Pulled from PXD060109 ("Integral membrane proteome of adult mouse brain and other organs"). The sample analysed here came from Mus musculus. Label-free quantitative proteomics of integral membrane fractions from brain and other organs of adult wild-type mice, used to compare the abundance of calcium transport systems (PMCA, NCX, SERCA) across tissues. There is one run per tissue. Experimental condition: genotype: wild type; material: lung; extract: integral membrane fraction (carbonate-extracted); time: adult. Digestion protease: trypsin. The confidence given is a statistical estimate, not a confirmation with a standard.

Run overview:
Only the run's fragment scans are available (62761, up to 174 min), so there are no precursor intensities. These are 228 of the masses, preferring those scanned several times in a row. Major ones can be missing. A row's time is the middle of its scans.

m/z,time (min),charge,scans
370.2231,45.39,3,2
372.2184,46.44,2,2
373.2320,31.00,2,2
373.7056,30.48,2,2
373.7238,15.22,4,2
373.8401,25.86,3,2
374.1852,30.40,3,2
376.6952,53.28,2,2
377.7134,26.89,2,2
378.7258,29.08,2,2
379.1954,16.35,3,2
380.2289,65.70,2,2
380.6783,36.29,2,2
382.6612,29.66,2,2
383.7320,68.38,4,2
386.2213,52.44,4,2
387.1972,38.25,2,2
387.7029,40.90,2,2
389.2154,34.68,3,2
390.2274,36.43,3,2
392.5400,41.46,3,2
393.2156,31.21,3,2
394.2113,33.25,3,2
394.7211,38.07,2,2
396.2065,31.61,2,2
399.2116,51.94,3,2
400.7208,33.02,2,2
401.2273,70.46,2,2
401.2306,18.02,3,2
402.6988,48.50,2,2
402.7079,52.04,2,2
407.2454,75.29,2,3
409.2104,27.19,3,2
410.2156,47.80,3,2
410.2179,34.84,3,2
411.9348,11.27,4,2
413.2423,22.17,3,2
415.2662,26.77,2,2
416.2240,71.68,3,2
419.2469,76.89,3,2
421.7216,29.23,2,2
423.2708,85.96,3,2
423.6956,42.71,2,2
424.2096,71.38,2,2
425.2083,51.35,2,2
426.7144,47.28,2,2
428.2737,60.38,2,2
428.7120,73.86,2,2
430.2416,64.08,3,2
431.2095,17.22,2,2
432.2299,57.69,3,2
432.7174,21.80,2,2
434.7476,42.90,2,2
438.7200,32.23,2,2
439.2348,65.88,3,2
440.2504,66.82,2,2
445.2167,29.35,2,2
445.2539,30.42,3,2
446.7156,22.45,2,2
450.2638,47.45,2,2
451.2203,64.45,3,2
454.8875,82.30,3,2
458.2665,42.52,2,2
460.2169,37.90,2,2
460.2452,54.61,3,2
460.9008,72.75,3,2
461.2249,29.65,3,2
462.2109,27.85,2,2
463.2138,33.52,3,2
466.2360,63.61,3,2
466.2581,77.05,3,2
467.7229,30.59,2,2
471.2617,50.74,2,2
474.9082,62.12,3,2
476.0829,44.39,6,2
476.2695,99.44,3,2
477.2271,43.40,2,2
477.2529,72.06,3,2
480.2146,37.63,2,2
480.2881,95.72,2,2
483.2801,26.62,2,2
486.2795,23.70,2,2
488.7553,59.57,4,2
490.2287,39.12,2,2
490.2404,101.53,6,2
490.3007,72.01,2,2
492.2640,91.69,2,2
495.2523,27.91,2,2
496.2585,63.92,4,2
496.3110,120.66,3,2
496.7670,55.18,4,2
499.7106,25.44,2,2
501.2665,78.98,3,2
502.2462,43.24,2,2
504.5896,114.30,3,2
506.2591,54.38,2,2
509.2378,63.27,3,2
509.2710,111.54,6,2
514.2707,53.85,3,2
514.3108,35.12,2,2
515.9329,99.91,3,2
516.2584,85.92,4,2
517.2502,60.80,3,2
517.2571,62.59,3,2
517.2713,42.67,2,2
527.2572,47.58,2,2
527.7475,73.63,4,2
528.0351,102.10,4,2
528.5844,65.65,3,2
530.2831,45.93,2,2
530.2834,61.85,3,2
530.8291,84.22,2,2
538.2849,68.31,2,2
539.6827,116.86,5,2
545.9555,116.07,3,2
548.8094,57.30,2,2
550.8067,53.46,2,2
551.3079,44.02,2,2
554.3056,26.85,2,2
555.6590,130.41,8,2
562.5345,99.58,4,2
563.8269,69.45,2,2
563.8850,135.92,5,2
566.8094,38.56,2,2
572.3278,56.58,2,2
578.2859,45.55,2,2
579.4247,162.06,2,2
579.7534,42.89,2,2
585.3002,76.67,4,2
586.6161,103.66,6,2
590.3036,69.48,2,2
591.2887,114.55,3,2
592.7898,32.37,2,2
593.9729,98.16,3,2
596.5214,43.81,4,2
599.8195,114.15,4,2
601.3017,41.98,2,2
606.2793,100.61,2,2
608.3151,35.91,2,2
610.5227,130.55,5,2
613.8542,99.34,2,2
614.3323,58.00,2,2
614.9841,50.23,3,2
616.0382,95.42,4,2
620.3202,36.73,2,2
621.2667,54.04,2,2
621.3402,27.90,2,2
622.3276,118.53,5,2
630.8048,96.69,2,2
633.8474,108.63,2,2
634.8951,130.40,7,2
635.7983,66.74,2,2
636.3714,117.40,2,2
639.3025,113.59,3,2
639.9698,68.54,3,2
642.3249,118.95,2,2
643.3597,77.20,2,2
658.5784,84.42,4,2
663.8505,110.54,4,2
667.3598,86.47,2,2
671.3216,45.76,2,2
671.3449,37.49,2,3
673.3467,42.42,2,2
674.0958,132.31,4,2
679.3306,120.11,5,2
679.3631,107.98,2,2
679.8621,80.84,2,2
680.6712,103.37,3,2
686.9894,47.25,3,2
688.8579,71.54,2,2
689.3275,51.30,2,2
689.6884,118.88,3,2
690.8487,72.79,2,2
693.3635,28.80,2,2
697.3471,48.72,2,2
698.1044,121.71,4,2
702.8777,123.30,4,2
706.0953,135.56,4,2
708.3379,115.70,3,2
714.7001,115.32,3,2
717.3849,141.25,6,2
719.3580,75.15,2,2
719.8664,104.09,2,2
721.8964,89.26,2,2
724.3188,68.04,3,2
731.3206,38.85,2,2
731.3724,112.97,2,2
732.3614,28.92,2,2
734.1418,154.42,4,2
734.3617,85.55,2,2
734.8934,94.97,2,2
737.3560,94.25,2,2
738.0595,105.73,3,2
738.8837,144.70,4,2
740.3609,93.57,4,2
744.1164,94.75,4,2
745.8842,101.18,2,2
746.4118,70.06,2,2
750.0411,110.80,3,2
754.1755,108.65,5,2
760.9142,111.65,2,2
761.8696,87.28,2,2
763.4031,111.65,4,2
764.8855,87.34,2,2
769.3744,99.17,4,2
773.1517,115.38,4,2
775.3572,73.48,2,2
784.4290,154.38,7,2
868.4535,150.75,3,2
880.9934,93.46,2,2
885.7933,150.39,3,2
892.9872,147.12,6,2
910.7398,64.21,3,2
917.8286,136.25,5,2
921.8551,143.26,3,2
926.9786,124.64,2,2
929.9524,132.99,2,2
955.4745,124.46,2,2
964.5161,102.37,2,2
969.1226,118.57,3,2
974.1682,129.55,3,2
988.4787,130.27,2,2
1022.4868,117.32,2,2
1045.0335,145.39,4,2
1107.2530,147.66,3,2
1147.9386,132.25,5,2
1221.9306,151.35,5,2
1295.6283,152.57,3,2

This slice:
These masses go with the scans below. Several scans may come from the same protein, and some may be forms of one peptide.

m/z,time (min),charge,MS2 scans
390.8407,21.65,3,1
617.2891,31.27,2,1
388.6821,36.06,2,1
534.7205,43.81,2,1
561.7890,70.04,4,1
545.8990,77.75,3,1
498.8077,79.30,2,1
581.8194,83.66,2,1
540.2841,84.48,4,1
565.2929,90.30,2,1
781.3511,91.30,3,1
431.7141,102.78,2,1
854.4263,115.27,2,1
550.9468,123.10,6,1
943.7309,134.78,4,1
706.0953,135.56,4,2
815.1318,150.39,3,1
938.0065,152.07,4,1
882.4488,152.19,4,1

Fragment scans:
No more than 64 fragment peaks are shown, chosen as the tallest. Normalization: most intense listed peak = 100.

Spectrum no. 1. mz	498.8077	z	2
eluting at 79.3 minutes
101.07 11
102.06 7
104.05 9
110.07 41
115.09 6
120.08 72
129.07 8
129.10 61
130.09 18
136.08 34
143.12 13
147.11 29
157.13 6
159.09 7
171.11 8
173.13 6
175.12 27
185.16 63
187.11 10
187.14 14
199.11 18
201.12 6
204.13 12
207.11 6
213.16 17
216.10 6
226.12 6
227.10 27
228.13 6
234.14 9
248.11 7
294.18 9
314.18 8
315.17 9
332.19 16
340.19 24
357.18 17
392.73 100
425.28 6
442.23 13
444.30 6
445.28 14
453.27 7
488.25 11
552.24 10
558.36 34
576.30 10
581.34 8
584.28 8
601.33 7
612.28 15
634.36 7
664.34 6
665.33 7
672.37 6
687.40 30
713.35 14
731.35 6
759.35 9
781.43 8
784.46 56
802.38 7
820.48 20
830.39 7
Ion assignments:
101.07,immonium Q
102.06,immonium E
129.10,y1-H2O
130.09,y1-NH3
147.11,y1
185.16,a2
187.11,y2-NH3
204.13,y2
213.16,b2
315.17,y3-NH3
332.19,y3
340.19,int LPE
392.73,y7 2+
445.28,y4
453.27,int LPEL
558.36,y5
687.40,y6
784.46,y7
Assignment: VLPELIQGK, probability 99%
Source protein: BPI fold-containing family A member 1 (Bpifa1, P97361)

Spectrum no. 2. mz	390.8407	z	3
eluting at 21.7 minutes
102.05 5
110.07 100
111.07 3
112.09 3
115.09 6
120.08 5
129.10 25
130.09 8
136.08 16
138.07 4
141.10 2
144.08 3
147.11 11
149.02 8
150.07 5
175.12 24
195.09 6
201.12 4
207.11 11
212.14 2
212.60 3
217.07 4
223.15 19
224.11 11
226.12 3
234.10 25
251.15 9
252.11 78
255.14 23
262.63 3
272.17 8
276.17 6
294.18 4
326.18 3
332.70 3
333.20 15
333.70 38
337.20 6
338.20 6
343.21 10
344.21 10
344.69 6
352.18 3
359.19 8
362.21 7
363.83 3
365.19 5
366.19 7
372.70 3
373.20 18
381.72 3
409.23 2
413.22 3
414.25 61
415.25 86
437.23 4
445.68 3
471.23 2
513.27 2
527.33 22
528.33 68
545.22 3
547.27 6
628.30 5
Ion assignments: none made
Assignment: unknown

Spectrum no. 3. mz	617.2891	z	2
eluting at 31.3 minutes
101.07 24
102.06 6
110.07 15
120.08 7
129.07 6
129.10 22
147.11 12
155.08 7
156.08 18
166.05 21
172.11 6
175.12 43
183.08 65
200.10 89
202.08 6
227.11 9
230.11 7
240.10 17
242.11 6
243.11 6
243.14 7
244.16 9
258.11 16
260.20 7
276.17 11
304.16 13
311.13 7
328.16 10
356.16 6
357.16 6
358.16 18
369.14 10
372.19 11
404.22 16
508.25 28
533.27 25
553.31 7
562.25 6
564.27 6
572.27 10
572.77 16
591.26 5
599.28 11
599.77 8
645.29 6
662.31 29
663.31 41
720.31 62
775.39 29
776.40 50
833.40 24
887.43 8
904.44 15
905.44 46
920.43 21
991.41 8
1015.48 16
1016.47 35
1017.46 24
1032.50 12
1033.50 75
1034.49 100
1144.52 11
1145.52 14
Ion assignments:
101.07,immonium Q
102.06,immonium E
172.11,a2
175.12,y1
183.08,b2-NH3
200.10,b2
202.08,int NS
243.11,int QN
304.16,y2
562.25,y4
720.31,y6
833.40,y7
920.43,y8
1144.52,y10-H2O
1145.52,y10-H2O M+1
Assignment: AQNSLGTEEER, probability 99%
Source protein: MFS-type transporter SLC18B1 (Slc18b1, D3Z5L6)
Looks chimeric with: AQQELEEQTR [z=2] - y2 276.17, b3 328.16, y3 404.22, y4 533.27, y5 662.31, y6 775.39, y7 904.44, y8 1032.50

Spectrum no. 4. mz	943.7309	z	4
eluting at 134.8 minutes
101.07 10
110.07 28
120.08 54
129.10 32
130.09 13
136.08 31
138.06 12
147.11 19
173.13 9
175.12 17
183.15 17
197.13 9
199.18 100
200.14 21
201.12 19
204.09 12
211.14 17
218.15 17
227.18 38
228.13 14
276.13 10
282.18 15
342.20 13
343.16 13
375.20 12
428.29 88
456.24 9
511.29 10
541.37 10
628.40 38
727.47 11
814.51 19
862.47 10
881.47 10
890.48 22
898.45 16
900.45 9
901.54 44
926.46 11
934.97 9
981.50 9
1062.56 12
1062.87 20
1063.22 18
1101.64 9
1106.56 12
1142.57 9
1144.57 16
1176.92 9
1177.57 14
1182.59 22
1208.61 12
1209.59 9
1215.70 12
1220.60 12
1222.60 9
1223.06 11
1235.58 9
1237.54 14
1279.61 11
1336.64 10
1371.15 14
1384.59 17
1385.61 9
Ion assignments:
101.07,immonium Q
110.07,immonium H
120.08,immonium F
129.10,y1-H2O
130.09,y1-NH3
147.11,y1
183.15,int LP-CO
199.18,a2
200.14,y2-H2O
201.12,y2-NH3
211.14,int LP
218.15,y2
227.18,b2
228.13,int IN
282.18,int PLA
342.20,b3
343.16,int LDN
428.29,y4
456.24,b4
541.37,y5
628.40,y6
727.47,y7
814.51,y8
862.47,y17 2+
901.54,y9
1062.56,y29 3+
1101.64,y11
1182.59,y32 3+
1215.70,y12
1371.15,b24-NH3 2+
Assignment: LLDNMAEFFRPTEQDLQHGNSINSLSSVSLPLAK, probability 90%
Source protein: Peroxisomal biogenesis factor 3 (Pex3, Q9QXY9)

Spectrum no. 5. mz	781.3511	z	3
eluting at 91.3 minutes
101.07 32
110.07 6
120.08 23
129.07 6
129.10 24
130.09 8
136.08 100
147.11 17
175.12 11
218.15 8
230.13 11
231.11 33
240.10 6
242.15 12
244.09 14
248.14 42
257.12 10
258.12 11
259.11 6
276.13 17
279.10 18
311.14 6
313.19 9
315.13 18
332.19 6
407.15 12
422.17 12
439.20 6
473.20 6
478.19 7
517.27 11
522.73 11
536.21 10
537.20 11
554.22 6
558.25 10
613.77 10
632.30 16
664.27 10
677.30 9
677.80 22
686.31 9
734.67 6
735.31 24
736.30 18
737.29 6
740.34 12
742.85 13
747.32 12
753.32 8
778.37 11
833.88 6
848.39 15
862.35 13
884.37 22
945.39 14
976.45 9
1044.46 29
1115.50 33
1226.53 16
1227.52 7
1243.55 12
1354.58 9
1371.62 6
Ion assignments: none made
Assignment: not identified

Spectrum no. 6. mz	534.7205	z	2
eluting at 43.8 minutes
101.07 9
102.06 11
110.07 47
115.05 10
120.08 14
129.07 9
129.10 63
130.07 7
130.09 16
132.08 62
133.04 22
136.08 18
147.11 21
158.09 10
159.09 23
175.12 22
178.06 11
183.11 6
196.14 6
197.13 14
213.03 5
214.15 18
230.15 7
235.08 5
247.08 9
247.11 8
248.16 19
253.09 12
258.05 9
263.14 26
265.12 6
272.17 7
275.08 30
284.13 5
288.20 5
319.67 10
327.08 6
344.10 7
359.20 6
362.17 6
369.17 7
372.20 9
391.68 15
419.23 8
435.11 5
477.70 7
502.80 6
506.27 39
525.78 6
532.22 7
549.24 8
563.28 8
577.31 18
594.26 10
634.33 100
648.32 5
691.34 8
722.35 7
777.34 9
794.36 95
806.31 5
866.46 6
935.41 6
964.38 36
Ion assignments:
120.08,immonium F
133.04,immonium C(cam)
247.08,a2
258.05,b2-NH3
263.14,y2
275.08,b2
372.20,int GASR
435.11,b3
477.70,y8 2+
506.27,y4
577.31,y5
634.33,y6
777.34,y7-NH3
794.36,y7
806.31,b7
Assignment: NC(+57.02)C(+57.02)GASRPF, probability 99%
Source protein: Phospholipid scramblase 1 (Plscr1, Q9JJ00)

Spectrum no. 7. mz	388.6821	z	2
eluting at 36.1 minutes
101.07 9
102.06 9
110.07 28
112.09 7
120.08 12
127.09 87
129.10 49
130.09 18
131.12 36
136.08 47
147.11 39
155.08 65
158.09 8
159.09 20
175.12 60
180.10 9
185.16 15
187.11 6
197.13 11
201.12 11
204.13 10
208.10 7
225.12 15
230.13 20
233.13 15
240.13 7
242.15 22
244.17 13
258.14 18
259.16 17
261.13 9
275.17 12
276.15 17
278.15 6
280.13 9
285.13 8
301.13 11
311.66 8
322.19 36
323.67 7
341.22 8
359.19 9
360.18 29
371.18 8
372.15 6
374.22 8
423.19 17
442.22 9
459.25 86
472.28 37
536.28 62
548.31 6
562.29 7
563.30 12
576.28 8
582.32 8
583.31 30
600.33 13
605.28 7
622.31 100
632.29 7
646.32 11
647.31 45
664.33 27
Ion assignments:
102.06,a1
129.10,y1-H2O
130.09,y1-NH3
147.11,y1
159.09,immonium W
187.11,y2-NH3
204.13,y2
258.14,y3-NH3
275.17,y3
280.13,y5-NH3 2+
576.28,y5
647.31,y6
Assignment: EAWDAGK, probability 80% or anything else, probability 20%
Source protein: Acetyl-CoA acetyltransferase, mitochondrial (Acat1, Q8QZT1), if the peptide is right

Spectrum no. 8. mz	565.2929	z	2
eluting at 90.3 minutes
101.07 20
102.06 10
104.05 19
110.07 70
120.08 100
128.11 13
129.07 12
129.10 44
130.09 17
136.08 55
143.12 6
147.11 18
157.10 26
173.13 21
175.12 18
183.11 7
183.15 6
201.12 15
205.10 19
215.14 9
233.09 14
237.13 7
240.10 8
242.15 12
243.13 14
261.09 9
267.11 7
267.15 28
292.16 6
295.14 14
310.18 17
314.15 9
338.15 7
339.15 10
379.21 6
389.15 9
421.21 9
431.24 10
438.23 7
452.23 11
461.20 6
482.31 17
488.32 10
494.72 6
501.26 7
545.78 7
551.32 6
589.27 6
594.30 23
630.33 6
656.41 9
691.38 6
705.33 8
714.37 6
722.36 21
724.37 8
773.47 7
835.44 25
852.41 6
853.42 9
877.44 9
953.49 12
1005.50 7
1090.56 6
Ion assignments:
101.07,immonium Q
120.08,immonium F
136.08,immonium Y
175.12,y1
267.15,a2
295.14,b2
431.24,y4
594.30,y5
705.33,y6-NH3
722.36,y6
835.44,y7
Assignment: FFLQYAGQR, probability 99%
Source protein: TLC domain-containing protein 1 (Tlcd1, Q99JT6)
Looks chimeric with: VTMEQLATVHHEM(+15.99)GHVQYYLQYK [z=5] - y1 147.11, b2 201.12, y2 310.18, y3 438.23, b4 461.20, y4 551.32, y7 1005.50

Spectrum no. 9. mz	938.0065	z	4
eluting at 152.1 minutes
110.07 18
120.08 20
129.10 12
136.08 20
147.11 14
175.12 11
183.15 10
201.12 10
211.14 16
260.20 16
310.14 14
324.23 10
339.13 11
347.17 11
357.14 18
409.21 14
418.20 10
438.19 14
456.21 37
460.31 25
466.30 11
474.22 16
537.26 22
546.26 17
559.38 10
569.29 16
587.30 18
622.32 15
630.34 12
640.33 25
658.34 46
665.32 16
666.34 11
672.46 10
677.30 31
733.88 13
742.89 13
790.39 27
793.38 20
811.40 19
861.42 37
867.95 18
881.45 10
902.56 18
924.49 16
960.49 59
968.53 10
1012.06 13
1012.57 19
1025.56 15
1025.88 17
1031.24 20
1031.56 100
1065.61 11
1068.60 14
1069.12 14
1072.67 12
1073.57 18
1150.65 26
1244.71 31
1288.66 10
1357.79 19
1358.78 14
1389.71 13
Ion assignments:
110.07,immonium H
129.10,y1-H2O
136.08,immonium Y
147.11,y1
260.20,y2
310.14,int PPD
357.14,b4-H2O
409.21,int PPDV
456.21,b5-H2O
460.31,y4
474.22,b5
537.26,int PPDVQ
559.38,y5
569.29,b6-H2O
587.30,b6
630.34,a7
640.33,b7-H2O
658.34,b7
665.32,int PPDVQQ
672.46,y6
902.56,y8
1012.06,y19 2+
1012.57,y19 2+ M+1
1031.24,y28 3+
1068.60,y20 2+
1072.67,y10
1244.71,y12
1357.79,y13
Assignment: N(+0.98)GTTVLAPPDVQQQYLSSIQHLLGDGLTELVTVIK, probability 90%
Source protein: Peroxisomal biogenesis factor 3 (Pex3, Q9QXY9)

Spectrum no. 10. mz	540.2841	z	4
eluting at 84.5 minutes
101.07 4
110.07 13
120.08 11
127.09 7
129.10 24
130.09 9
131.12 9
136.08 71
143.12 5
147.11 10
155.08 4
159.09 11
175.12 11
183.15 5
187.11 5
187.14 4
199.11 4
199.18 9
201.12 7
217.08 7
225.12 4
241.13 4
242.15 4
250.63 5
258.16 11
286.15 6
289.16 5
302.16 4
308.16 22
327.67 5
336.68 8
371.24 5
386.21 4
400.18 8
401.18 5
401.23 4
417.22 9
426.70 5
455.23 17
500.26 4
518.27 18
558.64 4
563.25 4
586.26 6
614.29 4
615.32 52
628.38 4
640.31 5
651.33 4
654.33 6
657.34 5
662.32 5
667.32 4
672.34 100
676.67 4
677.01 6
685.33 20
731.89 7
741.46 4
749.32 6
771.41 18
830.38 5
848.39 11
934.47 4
Ion assignments:
101.07,immonium Q
110.07,immonium H
129.10,y1-H2O
130.09,y1-NH3
147.11,y1
187.14,y3 2+
225.12,b2-NH3
242.15,b2
731.89,y13 2+
Assignment: LQDEPIHGEQLDSHVSLLK, probability 60% or anything else, probability 40%
Source protein: Oncostatin-M-specific receptor subunit beta (Osmr, O70458), if the peptide is right

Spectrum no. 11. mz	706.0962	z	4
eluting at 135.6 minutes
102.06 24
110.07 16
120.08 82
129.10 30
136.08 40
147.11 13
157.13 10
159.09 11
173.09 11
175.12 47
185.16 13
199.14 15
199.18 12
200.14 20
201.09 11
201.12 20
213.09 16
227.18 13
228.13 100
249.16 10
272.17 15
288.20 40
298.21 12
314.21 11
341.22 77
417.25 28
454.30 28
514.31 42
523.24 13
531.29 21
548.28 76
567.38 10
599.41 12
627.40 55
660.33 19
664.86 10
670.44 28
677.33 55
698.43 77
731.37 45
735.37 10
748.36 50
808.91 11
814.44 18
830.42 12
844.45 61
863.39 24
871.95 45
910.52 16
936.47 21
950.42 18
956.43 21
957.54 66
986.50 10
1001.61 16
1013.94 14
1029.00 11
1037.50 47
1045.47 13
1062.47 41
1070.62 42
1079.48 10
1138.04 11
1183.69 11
Ion assignments:
102.06,immonium E
120.08,immonium F
159.09,immonium W
173.09,int AE-CO
175.12,y1
201.09,int AE
213.09,int PD
288.20,y2
314.21,b5 2+
417.25,y3
514.31,b4
548.28,y4
627.40,b5
664.86,b11 2+
670.44,a6
677.33,y5
698.43,b6
748.36,y6
814.44,b13 2+
863.39,y7
871.95,b14 2+
910.52,b8
936.47,b15 2+
950.42,y8
956.43,y15 2+
1013.94,y16 2+
1037.50,b17 2+
1062.47,y17 2+
Assignment: RPLFLAPDFDRWLDESDAEMELR, probability 99%
Source protein: Very-long-chain (3R)-3-hydroxyacyl-CoA dehydratase 3 (Hacd3, Q8K2C9)

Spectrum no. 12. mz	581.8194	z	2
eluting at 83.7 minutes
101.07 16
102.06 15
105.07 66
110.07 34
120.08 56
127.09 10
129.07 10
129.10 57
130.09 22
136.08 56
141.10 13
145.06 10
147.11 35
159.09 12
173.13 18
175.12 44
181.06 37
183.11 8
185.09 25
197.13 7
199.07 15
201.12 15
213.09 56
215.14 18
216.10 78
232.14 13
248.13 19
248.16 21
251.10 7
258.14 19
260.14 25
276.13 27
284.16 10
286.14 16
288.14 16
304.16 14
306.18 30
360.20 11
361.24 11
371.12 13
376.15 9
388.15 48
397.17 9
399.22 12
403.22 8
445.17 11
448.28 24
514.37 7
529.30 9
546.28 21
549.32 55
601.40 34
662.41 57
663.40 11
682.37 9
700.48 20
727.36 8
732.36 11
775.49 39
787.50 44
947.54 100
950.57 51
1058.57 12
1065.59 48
Ion assignments: none made
Assignment: unknown

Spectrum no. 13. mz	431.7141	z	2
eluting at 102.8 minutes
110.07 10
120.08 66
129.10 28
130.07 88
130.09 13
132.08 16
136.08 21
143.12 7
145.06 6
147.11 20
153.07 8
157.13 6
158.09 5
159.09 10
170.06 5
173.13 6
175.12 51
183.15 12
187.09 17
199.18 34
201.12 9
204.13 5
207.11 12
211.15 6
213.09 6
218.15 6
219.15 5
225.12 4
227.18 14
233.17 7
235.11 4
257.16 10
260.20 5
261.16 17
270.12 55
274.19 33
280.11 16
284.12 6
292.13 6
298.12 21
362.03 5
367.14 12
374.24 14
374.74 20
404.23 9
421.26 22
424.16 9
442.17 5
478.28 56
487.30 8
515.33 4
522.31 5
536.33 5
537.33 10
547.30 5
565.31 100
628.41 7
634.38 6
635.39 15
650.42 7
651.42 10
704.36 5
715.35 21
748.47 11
Ion assignments:
120.08,immonium F
145.06,int SG
158.09,y1-NH3
159.09,immonium W
175.12,y1
257.16,y2-NH3
270.12,a2
274.19,y2
280.11,b2-H2O
292.13,int SGF
298.12,b2
367.14,b3-H2O
404.23,y3-NH3
421.26,y3
424.16,b4-H2O
442.17,b4
478.28,y4
547.30,y5-H2O
565.31,y5
Assignment: (-17.03)-QWSGFVR, probability 99%
Source protein: Phospholipid scramblase 1 (Plscr1, Q9JJ00)

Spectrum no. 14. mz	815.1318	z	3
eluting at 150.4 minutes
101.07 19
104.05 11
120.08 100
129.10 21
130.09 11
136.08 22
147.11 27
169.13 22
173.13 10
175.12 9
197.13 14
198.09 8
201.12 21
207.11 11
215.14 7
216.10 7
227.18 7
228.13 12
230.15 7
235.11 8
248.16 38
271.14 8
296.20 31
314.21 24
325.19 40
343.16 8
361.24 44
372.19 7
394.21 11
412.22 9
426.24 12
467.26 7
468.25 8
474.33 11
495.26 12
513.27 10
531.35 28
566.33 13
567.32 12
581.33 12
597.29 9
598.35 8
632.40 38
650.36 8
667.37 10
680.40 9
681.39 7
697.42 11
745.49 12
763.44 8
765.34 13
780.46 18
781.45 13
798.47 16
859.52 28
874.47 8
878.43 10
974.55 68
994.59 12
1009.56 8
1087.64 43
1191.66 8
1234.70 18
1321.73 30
Ion assignments:
101.07,immonium Q
120.08,immonium F
129.10,y1-H2O
130.09,y1-NH3
147.11,y1
169.13,int PV-CO
173.13,a2
197.13,int PV
198.09,int QS-H2O
201.12,b2
207.11,int SF-CO
215.14,int LT
216.10,int QS
227.18,int LL
228.13,int LN
230.15,y2-H2O
235.11,int SF
248.16,y2
271.14,int NGV
296.20,b3-H2O
314.21,b3
325.19,int PVQ
343.16,int LDN
361.24,y3
372.19,int NGVT
412.22,int PVQS
474.33,y4
531.35,y5
581.33,b6-NH3
598.35,b6
632.40,y6
680.40,b7-NH3
697.42,b7
780.46,b8-H2O
781.45,b8-NH3
798.47,b8
859.52,y8
974.55,y9
994.59,b10
1087.64,y10
1191.66,b12-H2O
1234.70,y11
1321.73,y12
Assignment: ISLLNGVTPVQSFLDNLTGILTK, probability 99%
Source protein: BPI fold-containing family A member 1 (Bpifa1, P97361)

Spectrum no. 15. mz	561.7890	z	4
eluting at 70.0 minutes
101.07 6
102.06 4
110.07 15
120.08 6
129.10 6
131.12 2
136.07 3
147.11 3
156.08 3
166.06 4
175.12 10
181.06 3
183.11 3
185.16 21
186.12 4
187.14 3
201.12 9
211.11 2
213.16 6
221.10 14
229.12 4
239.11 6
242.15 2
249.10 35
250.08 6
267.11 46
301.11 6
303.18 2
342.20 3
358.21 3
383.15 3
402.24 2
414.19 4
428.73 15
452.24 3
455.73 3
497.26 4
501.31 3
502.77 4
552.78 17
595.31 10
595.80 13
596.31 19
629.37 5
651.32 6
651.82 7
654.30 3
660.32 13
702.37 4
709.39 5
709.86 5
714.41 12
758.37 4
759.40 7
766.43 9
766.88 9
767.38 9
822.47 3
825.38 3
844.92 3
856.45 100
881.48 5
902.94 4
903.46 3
Ion assignments: none made
Assignment: none found

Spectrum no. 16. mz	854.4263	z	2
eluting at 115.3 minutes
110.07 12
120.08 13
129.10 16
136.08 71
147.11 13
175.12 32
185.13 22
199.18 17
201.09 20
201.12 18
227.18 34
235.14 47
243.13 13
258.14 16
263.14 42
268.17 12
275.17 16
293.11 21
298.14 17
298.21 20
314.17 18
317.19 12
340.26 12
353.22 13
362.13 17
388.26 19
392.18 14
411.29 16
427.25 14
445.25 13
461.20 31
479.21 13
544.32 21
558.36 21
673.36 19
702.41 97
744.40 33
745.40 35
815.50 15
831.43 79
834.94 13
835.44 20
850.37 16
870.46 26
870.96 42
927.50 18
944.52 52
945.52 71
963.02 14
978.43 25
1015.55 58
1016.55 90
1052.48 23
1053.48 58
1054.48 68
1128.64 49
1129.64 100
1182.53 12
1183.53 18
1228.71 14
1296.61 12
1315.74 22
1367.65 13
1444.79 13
Ion assignments: none made
Assignment: unidentified
Several fragments fit a peptide of similar m/z: VYESVLALSAEVQAAR [z=2] - y1 175.12, b2 263.14, y3 317.19, b3 392.18, y4 445.25, b4 479.21, y5 544.32, y6 673.36, y7 744.40, y8 831.43, y9 944.52, y10 1015.55, y11 1128.64

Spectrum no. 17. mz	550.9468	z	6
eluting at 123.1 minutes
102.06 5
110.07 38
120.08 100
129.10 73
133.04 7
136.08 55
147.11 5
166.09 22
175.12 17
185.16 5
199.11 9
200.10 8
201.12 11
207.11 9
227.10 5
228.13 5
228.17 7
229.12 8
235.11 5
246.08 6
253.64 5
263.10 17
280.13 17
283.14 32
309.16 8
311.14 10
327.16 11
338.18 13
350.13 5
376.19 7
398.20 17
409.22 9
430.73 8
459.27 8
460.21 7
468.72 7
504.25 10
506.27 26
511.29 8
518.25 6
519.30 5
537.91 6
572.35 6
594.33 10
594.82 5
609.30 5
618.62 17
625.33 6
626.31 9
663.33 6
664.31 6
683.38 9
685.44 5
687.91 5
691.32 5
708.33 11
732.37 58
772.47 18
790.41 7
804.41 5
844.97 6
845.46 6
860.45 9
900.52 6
Ion assignments:
102.06,immonium E
110.07,immonium H
120.08,immonium F
136.08,immonium Y
175.12,y1
199.11,int PE-CO
200.10,b2
201.12,int LD-CO
207.11,int AY-CO
227.10,int PE
228.17,int VK
229.12,int LD
235.11,int AY
253.64,y4 2+
309.16,y5-H2O 2+
338.18,y2
376.19,int FLD
409.22,y3
430.73,y7 2+
468.72,b10 2+
506.27,y4
518.25,b11 2+
537.91,b15 3+
594.33,y10 2+
618.62,b17 3+
664.31,b13 2+
732.37,y6
845.46,y14 2+
860.45,y7
Assignment: AQGHGAKGDNVYEFHLEFLDLVKPEPAYR, probability 90%
Source protein: Very-long-chain (3R)-3-hydroxyacyl-CoA dehydratase 3 (Hacd3, Q8K2C9)
Looks chimeric with: ITKFENAFLSHVISQHQSLLGNIR [z=5] - y4 459.27, y5 572.35, y6 685.44, y7 772.47, y8 900.52

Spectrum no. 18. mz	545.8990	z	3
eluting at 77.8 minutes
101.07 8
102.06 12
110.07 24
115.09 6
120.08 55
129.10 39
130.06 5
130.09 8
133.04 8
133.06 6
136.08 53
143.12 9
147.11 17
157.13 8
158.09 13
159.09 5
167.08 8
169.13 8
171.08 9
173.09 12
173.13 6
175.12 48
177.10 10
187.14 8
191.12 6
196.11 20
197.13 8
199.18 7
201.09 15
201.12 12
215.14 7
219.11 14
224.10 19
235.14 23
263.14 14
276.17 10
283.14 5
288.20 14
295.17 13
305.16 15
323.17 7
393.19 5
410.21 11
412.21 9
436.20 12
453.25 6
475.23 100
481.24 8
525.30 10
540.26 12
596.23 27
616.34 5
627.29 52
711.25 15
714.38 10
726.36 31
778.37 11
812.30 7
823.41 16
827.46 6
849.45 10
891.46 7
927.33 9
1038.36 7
Ion assignments:
102.06,immonium E
120.08,immonium F
133.04,immonium C(cam)
136.08,immonium Y
158.09,y1-NH3
175.12,y1
235.14,a2
263.14,b2
276.17,y2
410.21,b3
436.20,y3
453.25,a4
481.24,b4
596.23,y4
711.25,y5
812.30,y6
927.33,y7
1038.36,y8-H2O
Assignment: VYFAVEDTDC(+57.02)C(+57.02)TR, probability 99%
Source protein: Phospholipid scramblase 1 (Plscr1, Q9JJ00)

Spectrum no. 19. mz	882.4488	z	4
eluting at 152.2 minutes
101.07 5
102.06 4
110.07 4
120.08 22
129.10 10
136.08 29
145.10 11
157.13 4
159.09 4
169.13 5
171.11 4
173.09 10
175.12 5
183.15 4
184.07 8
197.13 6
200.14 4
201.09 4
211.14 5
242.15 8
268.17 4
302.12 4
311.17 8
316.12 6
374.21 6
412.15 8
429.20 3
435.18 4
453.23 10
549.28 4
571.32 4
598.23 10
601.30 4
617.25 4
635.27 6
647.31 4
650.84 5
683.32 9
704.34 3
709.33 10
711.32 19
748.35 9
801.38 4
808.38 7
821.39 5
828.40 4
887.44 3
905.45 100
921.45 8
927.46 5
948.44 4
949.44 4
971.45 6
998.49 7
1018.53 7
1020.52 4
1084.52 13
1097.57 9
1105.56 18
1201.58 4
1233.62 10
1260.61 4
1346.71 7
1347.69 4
Ion assignments:
101.07,immonium Q
102.06,immonium E
120.08,immonium F
136.08,immonium Y
159.09,immonium W
169.13,int PV-CO
171.11,int LG
173.09,int EA-CO
175.12,y1
183.15,int IP-CO
197.13,int PV
201.09,int EA
211.14,int IP
242.15,int IQ
268.17,int PLG
374.21,int PLY
412.15,b3
453.23,y8 2+
598.23,b4
683.32,a5
709.33,y6
711.32,b5
808.38,b6
887.44,y8-H2O
905.45,y8
921.45,b7
1018.53,y9
1020.52,b8-CH4SO
1084.52,b8
1105.56,y10
1233.62,y11
1346.71,y12
Assignment: YTM(+15.99)WIPLYPLGC(+57.02)LSEAVAVIQSIPVFNESGR, probability 90%
Source protein: Very-long-chain (3R)-3-hydroxyacyl-CoA dehydratase 3 (Hacd3, Q8K2C9)

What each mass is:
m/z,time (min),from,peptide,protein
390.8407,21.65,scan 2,unknown,-
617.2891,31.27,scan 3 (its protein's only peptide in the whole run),AQNSLGTEEER,Slc18b1 (rests on one peptide)
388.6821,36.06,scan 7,EAWDAGK (uncertain),"Acat1, if the peptide is right"
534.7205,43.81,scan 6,NC(+57.02)C(+57.02)GASRPF,Plscr1
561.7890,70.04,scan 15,unknown,-
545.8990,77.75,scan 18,VYFAVEDTDC(+57.02)C(+57.02)TR,Plscr1
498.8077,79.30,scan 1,VLPELIQGK,Bpifa1
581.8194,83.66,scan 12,unknown,-
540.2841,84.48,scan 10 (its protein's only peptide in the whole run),LQDEPIHGEQLDSHVSLLK (uncertain),"Osmr, if the peptide is right (rests on one peptide)"
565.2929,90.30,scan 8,FFLQYAGQR,Tlcd1
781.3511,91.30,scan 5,unknown,-
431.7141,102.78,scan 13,(-17.03)-QWSGFVR,Plscr1
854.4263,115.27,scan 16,unknown,-
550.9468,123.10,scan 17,AQGHGAKGDNVYEFHLEFLDLVKPEPAYR,Hacd3
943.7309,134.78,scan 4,LLDNMAEFFRPTEQDLQHGNSINSLSSVSLPLAK,Pex3
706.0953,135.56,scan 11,RPLFLAPDFDRWLDESDAEMELR,Hacd3
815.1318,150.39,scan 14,ISLLNGVTPVQSFLDNLTGILTK,Bpifa1
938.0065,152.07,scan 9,N(+0.98)GTTVLAPPDVQQQYLSSIQHLLGDGLTELVTVIK,Pex3
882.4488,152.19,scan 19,YTM(+15.99)WIPLYPLGC(+57.02)LSEAVAVIQSIPVFNESGR,Hacd3

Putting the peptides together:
- Scans 1 and 14: 2 peptides of BPI fold-containing family A member 1 (Bpifa1, P97361). These scans cover residues 213-244 of its 278 residues.
- Scans 4 and 9: 2 peptides of Peroxisomal biogenesis factor 3 (Pex3, Q9QXY9). These scans cover residues 150-184 and 290-323 of its 372 residues.
- Scans 6, 13 and 18: 3 peptides of Phospholipid scramblase 1 (Plscr1, Q9JJ00). These scans cover residues 148-169 and 271-277 of its 328 residues.
- Scans 11, 17 and 19: 3 peptides of Very-long-chain (3R)-3-hydroxyacyl-CoA dehydratase 3 (Hacd3, Q8K2C9). These scans cover residues 44-72, 99-121 and 279-309 of its 362 residues.